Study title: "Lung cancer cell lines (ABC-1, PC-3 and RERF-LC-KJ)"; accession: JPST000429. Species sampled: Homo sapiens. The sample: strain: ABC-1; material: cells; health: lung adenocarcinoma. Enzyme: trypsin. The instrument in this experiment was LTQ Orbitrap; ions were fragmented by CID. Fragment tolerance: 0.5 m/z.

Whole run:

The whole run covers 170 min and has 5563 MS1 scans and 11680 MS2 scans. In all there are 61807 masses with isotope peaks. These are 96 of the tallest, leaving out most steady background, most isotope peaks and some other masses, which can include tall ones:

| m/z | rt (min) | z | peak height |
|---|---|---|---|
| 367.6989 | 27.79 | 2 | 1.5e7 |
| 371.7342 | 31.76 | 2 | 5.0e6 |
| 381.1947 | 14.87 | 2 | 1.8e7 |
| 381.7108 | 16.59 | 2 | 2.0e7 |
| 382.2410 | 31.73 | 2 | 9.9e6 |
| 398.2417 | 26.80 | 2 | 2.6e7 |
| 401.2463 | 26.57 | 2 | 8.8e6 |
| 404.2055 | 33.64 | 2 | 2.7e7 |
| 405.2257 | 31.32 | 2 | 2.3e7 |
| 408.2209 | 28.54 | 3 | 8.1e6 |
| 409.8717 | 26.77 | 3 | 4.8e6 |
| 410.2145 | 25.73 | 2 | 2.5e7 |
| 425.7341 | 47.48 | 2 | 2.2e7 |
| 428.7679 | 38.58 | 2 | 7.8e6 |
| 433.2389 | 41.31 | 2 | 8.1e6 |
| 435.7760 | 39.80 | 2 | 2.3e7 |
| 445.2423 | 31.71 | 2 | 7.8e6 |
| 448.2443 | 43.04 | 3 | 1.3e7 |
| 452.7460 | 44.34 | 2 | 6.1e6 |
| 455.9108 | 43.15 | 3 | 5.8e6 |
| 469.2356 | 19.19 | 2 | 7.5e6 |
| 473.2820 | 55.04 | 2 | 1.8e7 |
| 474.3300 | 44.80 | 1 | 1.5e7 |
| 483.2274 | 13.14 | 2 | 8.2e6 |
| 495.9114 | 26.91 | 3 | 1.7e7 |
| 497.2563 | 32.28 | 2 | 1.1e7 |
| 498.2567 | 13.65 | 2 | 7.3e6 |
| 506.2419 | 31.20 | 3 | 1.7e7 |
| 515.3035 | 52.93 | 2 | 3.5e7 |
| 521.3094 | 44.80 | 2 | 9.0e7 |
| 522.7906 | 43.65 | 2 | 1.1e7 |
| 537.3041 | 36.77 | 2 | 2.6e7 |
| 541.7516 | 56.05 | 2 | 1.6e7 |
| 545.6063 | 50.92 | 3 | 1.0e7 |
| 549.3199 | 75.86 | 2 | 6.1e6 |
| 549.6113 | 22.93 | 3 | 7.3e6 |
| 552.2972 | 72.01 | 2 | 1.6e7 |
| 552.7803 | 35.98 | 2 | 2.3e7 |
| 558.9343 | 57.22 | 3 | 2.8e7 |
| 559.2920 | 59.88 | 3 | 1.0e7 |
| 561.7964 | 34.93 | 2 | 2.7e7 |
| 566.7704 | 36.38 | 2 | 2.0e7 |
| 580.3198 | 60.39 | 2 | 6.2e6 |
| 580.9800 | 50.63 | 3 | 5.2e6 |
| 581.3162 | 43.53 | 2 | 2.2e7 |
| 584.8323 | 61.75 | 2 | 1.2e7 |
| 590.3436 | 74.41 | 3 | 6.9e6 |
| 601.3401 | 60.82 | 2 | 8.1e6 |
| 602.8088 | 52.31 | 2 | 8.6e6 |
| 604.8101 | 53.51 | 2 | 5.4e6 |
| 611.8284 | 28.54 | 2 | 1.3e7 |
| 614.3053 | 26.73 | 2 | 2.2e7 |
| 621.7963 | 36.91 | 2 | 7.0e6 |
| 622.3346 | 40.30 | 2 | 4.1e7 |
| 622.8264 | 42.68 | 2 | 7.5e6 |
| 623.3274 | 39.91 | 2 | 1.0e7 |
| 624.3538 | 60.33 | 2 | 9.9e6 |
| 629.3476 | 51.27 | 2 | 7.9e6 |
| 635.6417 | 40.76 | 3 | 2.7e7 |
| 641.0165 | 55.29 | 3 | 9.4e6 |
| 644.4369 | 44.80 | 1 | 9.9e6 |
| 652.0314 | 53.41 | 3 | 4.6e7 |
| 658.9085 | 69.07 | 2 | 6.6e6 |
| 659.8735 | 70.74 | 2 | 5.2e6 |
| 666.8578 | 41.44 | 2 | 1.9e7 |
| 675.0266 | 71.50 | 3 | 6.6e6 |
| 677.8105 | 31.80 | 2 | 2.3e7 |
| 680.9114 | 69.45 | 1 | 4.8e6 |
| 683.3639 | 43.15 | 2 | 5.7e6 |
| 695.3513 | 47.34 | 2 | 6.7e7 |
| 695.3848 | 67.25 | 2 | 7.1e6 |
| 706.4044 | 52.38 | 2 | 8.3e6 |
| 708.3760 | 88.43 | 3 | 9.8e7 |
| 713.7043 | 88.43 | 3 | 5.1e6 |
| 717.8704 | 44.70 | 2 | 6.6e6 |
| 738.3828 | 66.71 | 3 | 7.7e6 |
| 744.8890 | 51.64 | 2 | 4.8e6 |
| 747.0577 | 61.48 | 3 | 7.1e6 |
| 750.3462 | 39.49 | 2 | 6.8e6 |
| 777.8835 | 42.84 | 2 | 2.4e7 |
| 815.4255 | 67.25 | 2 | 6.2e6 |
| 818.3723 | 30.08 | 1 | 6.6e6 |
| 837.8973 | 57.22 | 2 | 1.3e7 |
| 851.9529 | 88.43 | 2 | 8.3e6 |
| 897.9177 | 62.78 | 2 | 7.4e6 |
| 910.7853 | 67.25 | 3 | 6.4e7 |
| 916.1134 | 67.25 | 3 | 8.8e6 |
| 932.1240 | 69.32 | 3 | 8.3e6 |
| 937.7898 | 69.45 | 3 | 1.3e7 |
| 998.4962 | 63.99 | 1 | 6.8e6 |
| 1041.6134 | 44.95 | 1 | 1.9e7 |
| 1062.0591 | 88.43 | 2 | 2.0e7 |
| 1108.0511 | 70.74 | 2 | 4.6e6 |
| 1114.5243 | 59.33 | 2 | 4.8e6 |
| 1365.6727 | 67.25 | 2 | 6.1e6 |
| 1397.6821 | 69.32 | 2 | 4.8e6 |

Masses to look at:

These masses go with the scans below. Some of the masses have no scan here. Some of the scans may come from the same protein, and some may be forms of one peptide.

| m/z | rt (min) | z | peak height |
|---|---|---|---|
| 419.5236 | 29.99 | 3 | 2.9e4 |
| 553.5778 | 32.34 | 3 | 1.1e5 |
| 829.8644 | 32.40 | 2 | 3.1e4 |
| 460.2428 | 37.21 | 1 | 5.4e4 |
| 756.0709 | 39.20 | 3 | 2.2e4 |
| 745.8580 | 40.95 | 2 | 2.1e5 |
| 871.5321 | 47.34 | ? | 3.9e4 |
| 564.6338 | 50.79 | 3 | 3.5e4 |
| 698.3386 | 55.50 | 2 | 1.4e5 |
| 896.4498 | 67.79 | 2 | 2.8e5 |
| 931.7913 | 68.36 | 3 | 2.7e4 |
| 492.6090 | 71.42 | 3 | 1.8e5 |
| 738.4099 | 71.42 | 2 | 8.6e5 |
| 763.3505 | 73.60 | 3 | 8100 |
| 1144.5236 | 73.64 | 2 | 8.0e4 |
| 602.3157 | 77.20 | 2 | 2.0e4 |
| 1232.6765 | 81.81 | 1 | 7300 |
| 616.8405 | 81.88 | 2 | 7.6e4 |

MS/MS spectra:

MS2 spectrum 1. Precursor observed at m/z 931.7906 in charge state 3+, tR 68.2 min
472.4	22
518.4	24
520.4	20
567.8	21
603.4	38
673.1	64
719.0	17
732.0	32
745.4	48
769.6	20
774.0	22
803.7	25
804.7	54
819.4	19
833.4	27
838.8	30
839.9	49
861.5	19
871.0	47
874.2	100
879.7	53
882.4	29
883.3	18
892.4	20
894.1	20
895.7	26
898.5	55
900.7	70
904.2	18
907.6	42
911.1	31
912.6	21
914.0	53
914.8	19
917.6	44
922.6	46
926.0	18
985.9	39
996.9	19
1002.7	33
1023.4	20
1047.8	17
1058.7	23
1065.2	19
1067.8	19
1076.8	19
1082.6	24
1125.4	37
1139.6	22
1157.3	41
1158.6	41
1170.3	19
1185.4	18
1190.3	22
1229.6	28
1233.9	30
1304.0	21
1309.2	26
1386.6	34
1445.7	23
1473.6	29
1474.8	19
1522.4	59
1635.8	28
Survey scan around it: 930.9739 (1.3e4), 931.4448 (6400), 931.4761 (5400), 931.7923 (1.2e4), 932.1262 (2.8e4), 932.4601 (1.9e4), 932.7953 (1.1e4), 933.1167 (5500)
Annotation:
1158.6  y24^2
861.5  b9
567.8  b12^2 +SGE
917.6  b20^2
1002.7  b22^2 +GL
1229.6  b26^2
Ranking:
1. C[+71.0371]SAGSQKAGSGEGP[+15.9949]GKAGSEGLQQVVGMK picked at isotope +1 (25%)
2. C[+71.0371]SAGSQKAGSGEGPGKAGSEGLQQVVGM[+15.9949]K picked at isotope +1 (10%)
The site of the modification is ambiguous.

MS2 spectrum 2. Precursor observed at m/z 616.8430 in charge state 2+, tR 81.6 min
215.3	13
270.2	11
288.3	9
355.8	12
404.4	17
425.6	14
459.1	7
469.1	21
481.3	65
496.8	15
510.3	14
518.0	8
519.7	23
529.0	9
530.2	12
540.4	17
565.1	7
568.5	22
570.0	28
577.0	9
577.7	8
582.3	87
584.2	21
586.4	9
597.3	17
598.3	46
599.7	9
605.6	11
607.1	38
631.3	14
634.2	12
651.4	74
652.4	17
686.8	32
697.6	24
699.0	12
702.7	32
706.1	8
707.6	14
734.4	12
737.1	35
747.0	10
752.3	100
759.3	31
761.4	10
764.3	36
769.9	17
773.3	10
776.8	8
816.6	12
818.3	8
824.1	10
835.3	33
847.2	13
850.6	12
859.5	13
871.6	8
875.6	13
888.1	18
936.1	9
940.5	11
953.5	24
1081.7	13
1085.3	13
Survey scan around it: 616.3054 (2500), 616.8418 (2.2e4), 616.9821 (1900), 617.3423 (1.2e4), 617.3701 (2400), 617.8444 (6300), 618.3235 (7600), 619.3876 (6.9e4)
Annotation:
481.3  y4
651.4  y6 +GL
764.3  y7 +L
835.3  y8 +A
270.2  b3 +GLV
469.1  b5 +QA
582.3  b6 +L
752.3  b8 +GL
953.5  b10 +SN
634.2  y6-NH3
818.3  y8-NH3
565.1  b6-NH3
734.4  b8-H2O
652.4  y6 iso1
Ranking:
1. GLVQALGLSNFN (99%)

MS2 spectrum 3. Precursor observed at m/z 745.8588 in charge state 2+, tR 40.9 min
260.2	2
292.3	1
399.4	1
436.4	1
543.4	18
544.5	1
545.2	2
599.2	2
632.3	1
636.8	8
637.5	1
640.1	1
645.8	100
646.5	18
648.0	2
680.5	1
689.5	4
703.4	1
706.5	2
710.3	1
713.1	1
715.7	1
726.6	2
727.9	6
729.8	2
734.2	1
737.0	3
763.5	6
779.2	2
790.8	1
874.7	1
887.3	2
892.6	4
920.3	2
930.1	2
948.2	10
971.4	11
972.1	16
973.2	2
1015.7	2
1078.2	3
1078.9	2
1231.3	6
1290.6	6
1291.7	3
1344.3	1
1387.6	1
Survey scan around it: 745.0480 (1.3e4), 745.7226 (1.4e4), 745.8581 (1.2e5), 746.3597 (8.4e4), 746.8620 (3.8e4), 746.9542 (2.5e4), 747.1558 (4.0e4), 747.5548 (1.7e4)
Annotation:
543.4  y5
763.5  y7 +GY
892.6  y8 +E
1290.6  y12
645.8  y12^2
599.2  b6
948.2  b9 +EGY
1231.3  b12 +PGE
636.8  y12-H2O^2
737.0  precursor-H2O^2
544.5  y5 iso1
1291.7  y12 iso1
Ranking:
1. ISPDGEEGYPGELK (99%)

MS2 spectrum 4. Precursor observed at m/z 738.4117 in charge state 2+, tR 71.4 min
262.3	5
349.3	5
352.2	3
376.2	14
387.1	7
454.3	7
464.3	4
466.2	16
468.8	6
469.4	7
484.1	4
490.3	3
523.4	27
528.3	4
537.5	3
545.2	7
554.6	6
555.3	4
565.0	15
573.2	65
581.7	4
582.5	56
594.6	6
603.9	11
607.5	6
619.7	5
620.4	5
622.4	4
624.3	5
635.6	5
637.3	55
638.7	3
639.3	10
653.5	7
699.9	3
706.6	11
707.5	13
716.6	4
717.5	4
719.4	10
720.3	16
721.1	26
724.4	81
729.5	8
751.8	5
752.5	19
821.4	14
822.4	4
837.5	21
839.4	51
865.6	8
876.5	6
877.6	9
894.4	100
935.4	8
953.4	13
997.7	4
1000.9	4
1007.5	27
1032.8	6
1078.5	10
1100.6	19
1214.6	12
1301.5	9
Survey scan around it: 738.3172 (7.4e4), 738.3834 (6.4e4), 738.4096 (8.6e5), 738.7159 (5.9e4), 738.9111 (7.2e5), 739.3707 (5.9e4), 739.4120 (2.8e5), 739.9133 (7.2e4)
Compared with scan 2, the neutral mass is about 243.14 Da heavier. Recurring here: scan 2's b5, b6 and b8. Shifted by that mass: scan 2's y4 to 724.4 (y6 here), y6 to 894.4 (y8 here), y7 to 1007.5 (y9 here), y8 to 1078.5 (y10 here).
Annotation:
376.2  y3 +NSR
523.4  y4 +F
637.3  y5 +N
724.4  y6 +S
837.5  y7 +L
894.4  y8 +G
1007.5  y9 +L
1078.5  y10 +A
603.9  y11^2 +Q
653.5  y12^2 +V
469.4  b5
582.5  b6 +L
639.3  b7 +G
752.5  b8 +L
839.4  b9 +S
1100.6  b11 +NF
1214.6  b12 +N
876.5  y8-H2O
622.4  b7-NH3
729.5  precursor-H2O^2
Ranking:
1. GLVQALGLSNFNSR (99%)

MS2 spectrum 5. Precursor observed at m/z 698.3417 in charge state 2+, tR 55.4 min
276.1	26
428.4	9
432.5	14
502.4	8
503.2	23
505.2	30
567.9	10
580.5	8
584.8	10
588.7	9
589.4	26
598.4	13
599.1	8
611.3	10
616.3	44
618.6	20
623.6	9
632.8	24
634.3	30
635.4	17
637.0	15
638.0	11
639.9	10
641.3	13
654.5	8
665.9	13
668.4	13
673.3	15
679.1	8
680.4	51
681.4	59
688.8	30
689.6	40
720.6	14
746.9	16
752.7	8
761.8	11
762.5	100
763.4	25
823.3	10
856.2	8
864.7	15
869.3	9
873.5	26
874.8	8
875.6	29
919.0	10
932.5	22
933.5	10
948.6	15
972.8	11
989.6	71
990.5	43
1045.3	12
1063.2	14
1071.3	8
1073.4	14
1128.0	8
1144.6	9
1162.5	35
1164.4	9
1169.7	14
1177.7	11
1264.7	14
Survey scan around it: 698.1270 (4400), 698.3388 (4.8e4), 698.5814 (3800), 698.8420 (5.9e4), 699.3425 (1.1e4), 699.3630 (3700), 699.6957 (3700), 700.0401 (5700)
Annotation:
505.2  y5
618.6  y6 +L
762.5  y8 +GS
875.6  y9 +L
932.5  y10 +G
989.6  y11 +G
1177.7  y13 +GM
589.4  y13^2
1264.7  y14 +S
632.8  y14^2
276.1  b3 +MSG
634.3  b7
948.6  b11
1162.5  b13 +DV
503.2  b6-H2O
616.3  b7-H2O
673.3  b8-H2O
873.5  b10-H2O
1144.6  b13-H2O
689.6  precursor-H2O^2
635.4  b7 iso1
763.4  y8 iso1
933.5  y10 iso1
990.5  y11 iso1
Ranking:
1. MSGMGGLGSLGDVSK (99%)

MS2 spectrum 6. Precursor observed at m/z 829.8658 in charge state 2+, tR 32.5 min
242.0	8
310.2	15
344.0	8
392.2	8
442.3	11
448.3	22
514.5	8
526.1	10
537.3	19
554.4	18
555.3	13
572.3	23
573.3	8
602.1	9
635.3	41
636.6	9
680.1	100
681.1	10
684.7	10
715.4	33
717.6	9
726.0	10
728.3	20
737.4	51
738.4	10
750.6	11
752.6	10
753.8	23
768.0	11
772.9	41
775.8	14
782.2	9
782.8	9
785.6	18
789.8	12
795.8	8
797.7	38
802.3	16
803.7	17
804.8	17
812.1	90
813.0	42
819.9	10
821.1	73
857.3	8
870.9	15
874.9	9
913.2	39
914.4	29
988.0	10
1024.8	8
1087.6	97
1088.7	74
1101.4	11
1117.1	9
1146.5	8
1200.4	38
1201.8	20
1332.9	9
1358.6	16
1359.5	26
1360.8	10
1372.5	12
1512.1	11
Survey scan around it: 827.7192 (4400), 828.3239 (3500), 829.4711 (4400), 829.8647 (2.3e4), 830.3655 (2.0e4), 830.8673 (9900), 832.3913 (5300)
Annotation:
310.2  y2 +YK
635.3  y5 +STH
750.6  y6 +D
913.2  y7 +Y
1087.6  y8 +C[+71.0371]
1200.4  y9 +I
1358.6  y11 +GT
680.1  y11^2
737.4  y12^2 +D
772.9  y13^2 +A
572.3  b6
442.3  b5-NH3
554.4  b6-H2O
728.3  b7-H2O
821.1  precursor-H2O^2
573.3  b6 iso1
1088.7  y8 iso1
Ranking:
1. NADGTIC[+71.0371]YDSTHYK (90%)

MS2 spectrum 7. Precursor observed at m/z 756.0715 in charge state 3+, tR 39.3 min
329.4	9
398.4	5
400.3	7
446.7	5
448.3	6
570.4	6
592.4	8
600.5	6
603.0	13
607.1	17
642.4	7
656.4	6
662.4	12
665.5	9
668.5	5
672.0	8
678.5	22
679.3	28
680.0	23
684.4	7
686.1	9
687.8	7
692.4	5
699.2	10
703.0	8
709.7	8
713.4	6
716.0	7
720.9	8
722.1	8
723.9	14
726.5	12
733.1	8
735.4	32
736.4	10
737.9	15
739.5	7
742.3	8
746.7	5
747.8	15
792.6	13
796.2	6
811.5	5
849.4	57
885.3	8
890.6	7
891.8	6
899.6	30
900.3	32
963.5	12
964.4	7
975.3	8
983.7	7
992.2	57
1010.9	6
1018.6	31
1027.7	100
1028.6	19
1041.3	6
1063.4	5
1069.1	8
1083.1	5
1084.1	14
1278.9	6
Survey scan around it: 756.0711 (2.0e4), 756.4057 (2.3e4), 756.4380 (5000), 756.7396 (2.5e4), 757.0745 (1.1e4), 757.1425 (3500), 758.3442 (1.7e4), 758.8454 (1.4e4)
Annotation: none
Ranking: no reliable match

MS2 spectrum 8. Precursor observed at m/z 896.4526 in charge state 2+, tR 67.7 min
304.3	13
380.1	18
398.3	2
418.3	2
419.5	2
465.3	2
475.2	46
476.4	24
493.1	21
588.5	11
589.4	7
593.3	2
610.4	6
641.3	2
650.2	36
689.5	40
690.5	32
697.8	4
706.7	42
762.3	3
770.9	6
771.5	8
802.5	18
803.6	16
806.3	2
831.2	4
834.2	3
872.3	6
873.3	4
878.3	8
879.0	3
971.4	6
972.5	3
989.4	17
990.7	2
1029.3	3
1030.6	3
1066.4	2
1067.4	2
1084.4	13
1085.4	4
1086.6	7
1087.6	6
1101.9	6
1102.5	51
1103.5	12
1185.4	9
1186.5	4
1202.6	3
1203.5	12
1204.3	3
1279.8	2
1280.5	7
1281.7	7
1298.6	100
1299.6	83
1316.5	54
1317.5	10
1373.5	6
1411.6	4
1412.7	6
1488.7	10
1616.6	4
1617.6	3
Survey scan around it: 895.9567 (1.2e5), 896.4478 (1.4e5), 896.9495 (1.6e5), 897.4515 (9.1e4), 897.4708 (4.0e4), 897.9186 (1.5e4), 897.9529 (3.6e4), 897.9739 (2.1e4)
Annotation:
1202.6  y10
1299.6  y11 +P
650.2  y11^2
1412.7  y12 +L
771.5  y13^2 +E
380.1  b3 +LHE
493.1  b4 +L
689.5  b6 +PV
1411.6  b12
1086.6  y9-NH3
1185.4  y10-NH3
475.2  b4-H2O
465.3  a4
706.7  y12^2 or b12^2
1087.6  y9-NH3 iso1
1186.5  y10-NH3 iso1
Ranking:
1. LHELPVSC[+71.0371]VSM[+15.9949]QPHK (90%)

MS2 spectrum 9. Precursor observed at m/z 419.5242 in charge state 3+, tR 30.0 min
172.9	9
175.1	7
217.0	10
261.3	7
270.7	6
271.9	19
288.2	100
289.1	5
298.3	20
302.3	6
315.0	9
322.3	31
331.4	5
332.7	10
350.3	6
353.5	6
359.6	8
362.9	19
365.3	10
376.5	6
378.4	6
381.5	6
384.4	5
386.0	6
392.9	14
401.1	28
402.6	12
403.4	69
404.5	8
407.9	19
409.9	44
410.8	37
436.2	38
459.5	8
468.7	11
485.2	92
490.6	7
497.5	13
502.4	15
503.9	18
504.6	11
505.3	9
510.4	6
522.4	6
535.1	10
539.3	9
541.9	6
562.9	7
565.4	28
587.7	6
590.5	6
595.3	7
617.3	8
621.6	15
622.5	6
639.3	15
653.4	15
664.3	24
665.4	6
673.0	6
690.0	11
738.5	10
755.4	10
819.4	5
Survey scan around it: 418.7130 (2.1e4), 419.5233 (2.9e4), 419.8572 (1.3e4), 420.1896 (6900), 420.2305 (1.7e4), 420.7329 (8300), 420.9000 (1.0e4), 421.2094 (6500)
Annotation: none
Ranking: unknown

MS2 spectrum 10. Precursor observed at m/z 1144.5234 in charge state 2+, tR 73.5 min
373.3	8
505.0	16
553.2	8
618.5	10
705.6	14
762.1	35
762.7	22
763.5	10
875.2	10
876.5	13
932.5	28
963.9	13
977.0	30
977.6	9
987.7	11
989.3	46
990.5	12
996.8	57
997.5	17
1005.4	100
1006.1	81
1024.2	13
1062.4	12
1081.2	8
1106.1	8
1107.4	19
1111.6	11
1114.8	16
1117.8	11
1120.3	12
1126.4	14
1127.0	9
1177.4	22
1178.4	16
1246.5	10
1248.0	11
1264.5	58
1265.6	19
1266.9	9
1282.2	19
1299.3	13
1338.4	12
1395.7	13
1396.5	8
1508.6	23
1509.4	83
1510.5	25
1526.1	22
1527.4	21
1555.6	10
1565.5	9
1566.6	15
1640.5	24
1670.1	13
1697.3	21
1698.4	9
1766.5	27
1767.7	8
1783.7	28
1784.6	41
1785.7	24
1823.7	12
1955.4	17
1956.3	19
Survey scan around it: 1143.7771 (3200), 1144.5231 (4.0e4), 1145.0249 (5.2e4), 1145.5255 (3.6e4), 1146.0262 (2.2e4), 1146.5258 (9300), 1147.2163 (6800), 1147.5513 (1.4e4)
Compared with scan 5, the neutral mass is about 892.36 Da heavier. Recurring here: that scan's y5, y8, y10, y11, y13 and y14.
Annotation:
505.0  y5
762.1  y8 +GSL
932.5  y10 +GL
989.3  y11 +G
1120.3  y12 +M
1177.4  y13 +G
1264.5  y14 +S
1395.7  y15 +M
1509.4  y16 +N
1640.5  y17 +M
1784.6  y19 +SG
977.0  y21^2 +PA
1005.4  y22^2 +G
1024.2  b10
1299.3  b13 +SGM
1783.7  b19
1282.2  b13-NH3
1338.4  b14-H2O
1565.5  b17-H2O
1566.6  b17-NH3
1823.7  b20-NH3
875.2  y9 or b9-H2O
1766.5  b19-NH3 or y19-H2O
990.5  y11 iso1
1178.4  y13 iso1
1265.6  y14 iso1
1396.5  y15 iso1
1510.5  y16 iso1
1785.7  y19 iso1
Ranking:
1. FMGPASGMNMSGMGGLGSLGDVSK (99%)

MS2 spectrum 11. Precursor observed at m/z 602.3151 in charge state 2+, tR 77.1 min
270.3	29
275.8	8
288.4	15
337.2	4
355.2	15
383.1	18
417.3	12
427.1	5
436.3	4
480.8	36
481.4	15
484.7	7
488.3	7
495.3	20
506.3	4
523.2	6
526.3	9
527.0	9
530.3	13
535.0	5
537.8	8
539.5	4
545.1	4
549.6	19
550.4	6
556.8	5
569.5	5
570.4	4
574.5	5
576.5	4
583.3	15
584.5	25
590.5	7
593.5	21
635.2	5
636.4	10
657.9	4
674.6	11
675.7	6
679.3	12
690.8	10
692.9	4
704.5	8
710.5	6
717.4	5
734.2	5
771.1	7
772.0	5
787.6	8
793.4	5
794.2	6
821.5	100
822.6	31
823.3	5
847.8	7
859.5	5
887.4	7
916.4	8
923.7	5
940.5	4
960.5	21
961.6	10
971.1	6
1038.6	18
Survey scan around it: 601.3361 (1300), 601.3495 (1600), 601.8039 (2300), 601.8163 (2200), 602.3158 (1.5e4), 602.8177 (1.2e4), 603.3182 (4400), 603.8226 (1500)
Annotation:
288.4  y2 +IR
417.3  y3 +E
674.6  y5 +AW
821.5  y6 +F
270.3  b3 +DPG
383.1  b4 +I
530.3  b5 +F
787.6  b7 +AW
583.3  b6-H2O
355.2  a4
593.5  precursor-H2O^2
675.7  y5 iso1
822.6  y6 iso1
Ranking:
1. DPGIFAWEIR (99%)

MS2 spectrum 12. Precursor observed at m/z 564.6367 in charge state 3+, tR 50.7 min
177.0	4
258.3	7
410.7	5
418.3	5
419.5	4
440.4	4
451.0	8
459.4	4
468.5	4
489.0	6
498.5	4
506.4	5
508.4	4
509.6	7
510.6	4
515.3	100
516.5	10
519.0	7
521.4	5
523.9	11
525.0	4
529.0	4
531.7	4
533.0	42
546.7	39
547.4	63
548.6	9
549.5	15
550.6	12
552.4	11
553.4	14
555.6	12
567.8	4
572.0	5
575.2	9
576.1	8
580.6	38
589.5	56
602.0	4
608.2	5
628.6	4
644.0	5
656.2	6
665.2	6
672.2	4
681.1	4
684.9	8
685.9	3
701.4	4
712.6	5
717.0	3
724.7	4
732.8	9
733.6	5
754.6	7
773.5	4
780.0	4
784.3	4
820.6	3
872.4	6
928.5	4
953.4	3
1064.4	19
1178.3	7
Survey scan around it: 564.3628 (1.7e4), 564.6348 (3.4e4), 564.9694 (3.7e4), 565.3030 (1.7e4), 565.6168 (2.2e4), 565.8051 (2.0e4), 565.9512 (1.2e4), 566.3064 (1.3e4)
Annotation:
418.3  y3 +PC[+71.0371]K
515.3  y4 +P
872.4  y7 +DEL
549.5  y9^2 +II
754.6  y13^2
820.6  b8
468.5  b9^2 +D
1064.4  b10 +E
533.0  b10^2
589.5  b11^2 +L
773.5  b14^2 +PPC[+71.0371]
523.9  b10-H2O^2
580.6  b11-H2O^2
516.5  y4 iso1
Ranking:
1. IATGHNIIDELPPC[+71.0371]K (90%)

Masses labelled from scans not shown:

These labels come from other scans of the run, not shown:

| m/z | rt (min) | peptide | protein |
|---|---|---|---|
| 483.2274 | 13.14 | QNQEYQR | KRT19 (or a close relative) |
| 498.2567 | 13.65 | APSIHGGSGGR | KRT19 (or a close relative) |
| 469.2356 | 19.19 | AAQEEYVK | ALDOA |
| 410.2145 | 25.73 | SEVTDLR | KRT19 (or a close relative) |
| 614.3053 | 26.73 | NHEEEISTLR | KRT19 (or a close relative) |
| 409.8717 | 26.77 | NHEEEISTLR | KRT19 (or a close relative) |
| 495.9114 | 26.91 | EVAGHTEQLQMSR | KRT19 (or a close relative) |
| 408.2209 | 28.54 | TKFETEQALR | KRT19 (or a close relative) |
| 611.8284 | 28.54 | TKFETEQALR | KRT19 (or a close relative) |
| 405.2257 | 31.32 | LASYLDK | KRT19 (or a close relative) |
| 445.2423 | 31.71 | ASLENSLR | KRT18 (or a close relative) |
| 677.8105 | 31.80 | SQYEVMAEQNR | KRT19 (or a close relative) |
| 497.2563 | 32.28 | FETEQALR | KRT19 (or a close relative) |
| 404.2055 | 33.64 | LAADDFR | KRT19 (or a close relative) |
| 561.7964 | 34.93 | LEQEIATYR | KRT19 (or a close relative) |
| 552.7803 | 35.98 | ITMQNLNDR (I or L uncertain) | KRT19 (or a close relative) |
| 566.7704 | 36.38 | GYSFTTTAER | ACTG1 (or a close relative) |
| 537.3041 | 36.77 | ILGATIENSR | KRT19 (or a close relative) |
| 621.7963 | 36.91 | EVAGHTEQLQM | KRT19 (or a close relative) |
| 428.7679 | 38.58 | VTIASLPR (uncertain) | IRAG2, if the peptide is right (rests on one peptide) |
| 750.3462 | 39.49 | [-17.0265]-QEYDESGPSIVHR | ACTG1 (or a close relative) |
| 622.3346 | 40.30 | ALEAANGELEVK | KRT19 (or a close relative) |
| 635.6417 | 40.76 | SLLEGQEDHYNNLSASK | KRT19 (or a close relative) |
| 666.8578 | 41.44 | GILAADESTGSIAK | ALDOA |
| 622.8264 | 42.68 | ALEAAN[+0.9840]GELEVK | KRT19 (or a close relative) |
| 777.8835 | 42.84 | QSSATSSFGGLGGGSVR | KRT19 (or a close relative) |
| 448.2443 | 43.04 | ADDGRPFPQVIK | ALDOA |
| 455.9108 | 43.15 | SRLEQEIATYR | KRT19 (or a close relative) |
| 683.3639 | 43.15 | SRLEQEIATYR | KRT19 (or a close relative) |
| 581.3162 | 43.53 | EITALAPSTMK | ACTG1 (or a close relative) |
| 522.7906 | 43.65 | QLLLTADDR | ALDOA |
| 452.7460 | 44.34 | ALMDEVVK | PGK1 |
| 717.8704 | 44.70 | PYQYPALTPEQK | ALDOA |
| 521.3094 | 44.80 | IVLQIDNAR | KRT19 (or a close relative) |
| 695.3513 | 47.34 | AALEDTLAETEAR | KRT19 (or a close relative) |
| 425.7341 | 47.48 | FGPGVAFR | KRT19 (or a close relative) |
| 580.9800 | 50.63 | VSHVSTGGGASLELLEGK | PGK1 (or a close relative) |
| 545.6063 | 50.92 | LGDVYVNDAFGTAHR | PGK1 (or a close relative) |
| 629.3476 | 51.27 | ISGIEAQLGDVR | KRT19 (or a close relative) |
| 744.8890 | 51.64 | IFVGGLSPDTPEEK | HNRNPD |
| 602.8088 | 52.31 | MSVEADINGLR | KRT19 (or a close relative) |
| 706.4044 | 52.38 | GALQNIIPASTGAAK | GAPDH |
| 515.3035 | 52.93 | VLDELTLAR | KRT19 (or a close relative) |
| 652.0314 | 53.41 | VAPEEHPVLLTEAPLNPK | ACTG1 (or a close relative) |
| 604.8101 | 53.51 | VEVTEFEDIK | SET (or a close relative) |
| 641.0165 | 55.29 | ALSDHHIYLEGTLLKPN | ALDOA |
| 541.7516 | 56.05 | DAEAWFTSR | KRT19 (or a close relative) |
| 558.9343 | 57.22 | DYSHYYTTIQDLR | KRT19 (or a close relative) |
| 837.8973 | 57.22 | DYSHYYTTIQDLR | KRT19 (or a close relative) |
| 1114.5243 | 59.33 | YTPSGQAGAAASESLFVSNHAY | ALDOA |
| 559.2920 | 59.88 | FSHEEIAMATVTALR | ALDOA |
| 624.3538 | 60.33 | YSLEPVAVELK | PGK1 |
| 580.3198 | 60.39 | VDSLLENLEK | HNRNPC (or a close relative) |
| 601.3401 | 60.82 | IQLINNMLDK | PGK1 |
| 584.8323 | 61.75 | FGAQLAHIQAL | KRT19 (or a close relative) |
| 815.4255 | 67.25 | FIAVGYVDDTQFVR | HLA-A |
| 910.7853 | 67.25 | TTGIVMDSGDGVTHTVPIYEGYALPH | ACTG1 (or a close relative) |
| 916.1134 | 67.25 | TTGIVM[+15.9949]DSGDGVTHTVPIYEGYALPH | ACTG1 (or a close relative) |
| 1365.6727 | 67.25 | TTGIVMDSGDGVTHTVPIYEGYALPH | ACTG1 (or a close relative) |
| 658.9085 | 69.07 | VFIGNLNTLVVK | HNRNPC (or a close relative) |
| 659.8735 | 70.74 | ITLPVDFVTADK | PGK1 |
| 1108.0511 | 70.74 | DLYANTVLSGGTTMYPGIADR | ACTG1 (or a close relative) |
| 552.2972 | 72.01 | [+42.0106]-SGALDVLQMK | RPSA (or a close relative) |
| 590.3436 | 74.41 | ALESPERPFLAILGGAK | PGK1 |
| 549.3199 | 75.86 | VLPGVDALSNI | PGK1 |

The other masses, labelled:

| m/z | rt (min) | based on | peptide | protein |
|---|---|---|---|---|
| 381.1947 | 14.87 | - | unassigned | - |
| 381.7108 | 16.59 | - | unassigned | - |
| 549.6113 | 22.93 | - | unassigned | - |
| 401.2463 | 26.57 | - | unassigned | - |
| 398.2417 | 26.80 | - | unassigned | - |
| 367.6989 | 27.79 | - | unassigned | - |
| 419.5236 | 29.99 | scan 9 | unassigned | - |
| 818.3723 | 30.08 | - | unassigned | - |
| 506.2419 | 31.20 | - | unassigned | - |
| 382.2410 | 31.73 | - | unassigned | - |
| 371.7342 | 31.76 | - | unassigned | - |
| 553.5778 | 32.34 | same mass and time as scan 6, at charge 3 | NADGTIC[+71.0371]YDSTHYK | AKR1A1 |
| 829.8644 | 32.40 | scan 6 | NADGTIC[+71.0371]YDSTHYK | AKR1A1 |
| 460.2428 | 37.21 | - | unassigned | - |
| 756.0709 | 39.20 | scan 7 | unassigned | - |
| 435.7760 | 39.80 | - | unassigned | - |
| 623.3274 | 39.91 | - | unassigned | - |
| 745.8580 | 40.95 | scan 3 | ISPDGEEGYPGELK | GALM |
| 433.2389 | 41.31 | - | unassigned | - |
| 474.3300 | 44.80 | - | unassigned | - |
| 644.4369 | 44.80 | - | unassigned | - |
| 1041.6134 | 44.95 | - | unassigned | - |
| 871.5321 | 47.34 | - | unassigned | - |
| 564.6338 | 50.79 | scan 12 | IATGHNIIDELPPC[+71.0371]K | SYPL1 |
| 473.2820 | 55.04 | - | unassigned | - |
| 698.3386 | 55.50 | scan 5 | MSGMGGLGSLGDVSK | NKX2-1 |
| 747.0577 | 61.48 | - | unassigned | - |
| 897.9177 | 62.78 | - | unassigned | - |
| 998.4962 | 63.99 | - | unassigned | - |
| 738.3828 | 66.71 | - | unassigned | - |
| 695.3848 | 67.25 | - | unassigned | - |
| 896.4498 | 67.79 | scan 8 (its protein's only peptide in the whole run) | LHELPVSC[+71.0371]VSM[+15.9949]QPHK | SPAG16 (rests on one peptide) |
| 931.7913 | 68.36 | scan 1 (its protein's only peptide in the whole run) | C[+71.0371]SAGSQKAGSGEGP[+15.9949]GKAGSEGLQQVVGMK picked at isotope +1 (only a guess) | IRGQ, if the peptide is right (rests on one peptide) |
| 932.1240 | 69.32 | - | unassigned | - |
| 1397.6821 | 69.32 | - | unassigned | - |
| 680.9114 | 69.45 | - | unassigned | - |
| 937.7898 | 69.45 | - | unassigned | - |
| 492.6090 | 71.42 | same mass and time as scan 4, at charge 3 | GLVQALGLSNFNSR | AKR1A1 |
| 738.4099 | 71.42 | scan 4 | GLVQALGLSNFNSR | AKR1A1 |
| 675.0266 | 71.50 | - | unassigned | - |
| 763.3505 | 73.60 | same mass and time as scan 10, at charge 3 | FMGPASGMNMSGMGGLGSLGDVSK | NKX2-1 |
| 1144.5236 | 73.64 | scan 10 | FMGPASGMNMSGMGGLGSLGDVSK | NKX2-1 |
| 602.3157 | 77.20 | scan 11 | DPGIFAWEIR | PAX9 (or a close relative) |
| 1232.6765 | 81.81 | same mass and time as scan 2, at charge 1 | GLVQALGLSNFN | AKR1A1 |
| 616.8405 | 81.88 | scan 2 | GLVQALGLSNFN | AKR1A1 |
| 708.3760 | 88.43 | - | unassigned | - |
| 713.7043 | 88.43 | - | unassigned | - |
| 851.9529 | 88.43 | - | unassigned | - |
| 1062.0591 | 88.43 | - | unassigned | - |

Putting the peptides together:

- Scans 2, 4 and 6: 3 peptides of Aldo-keto reductase family 1 member A1 (AKR1A1, P14550). These scans cover residues 128-141 and 154-167 of its 325 residues.
- Scans 5 and 10: 2 peptides of Homeobox protein Nkx-2.1 (NKX2-1, P43699). These scans cover residues 128-151 of its 371 residues.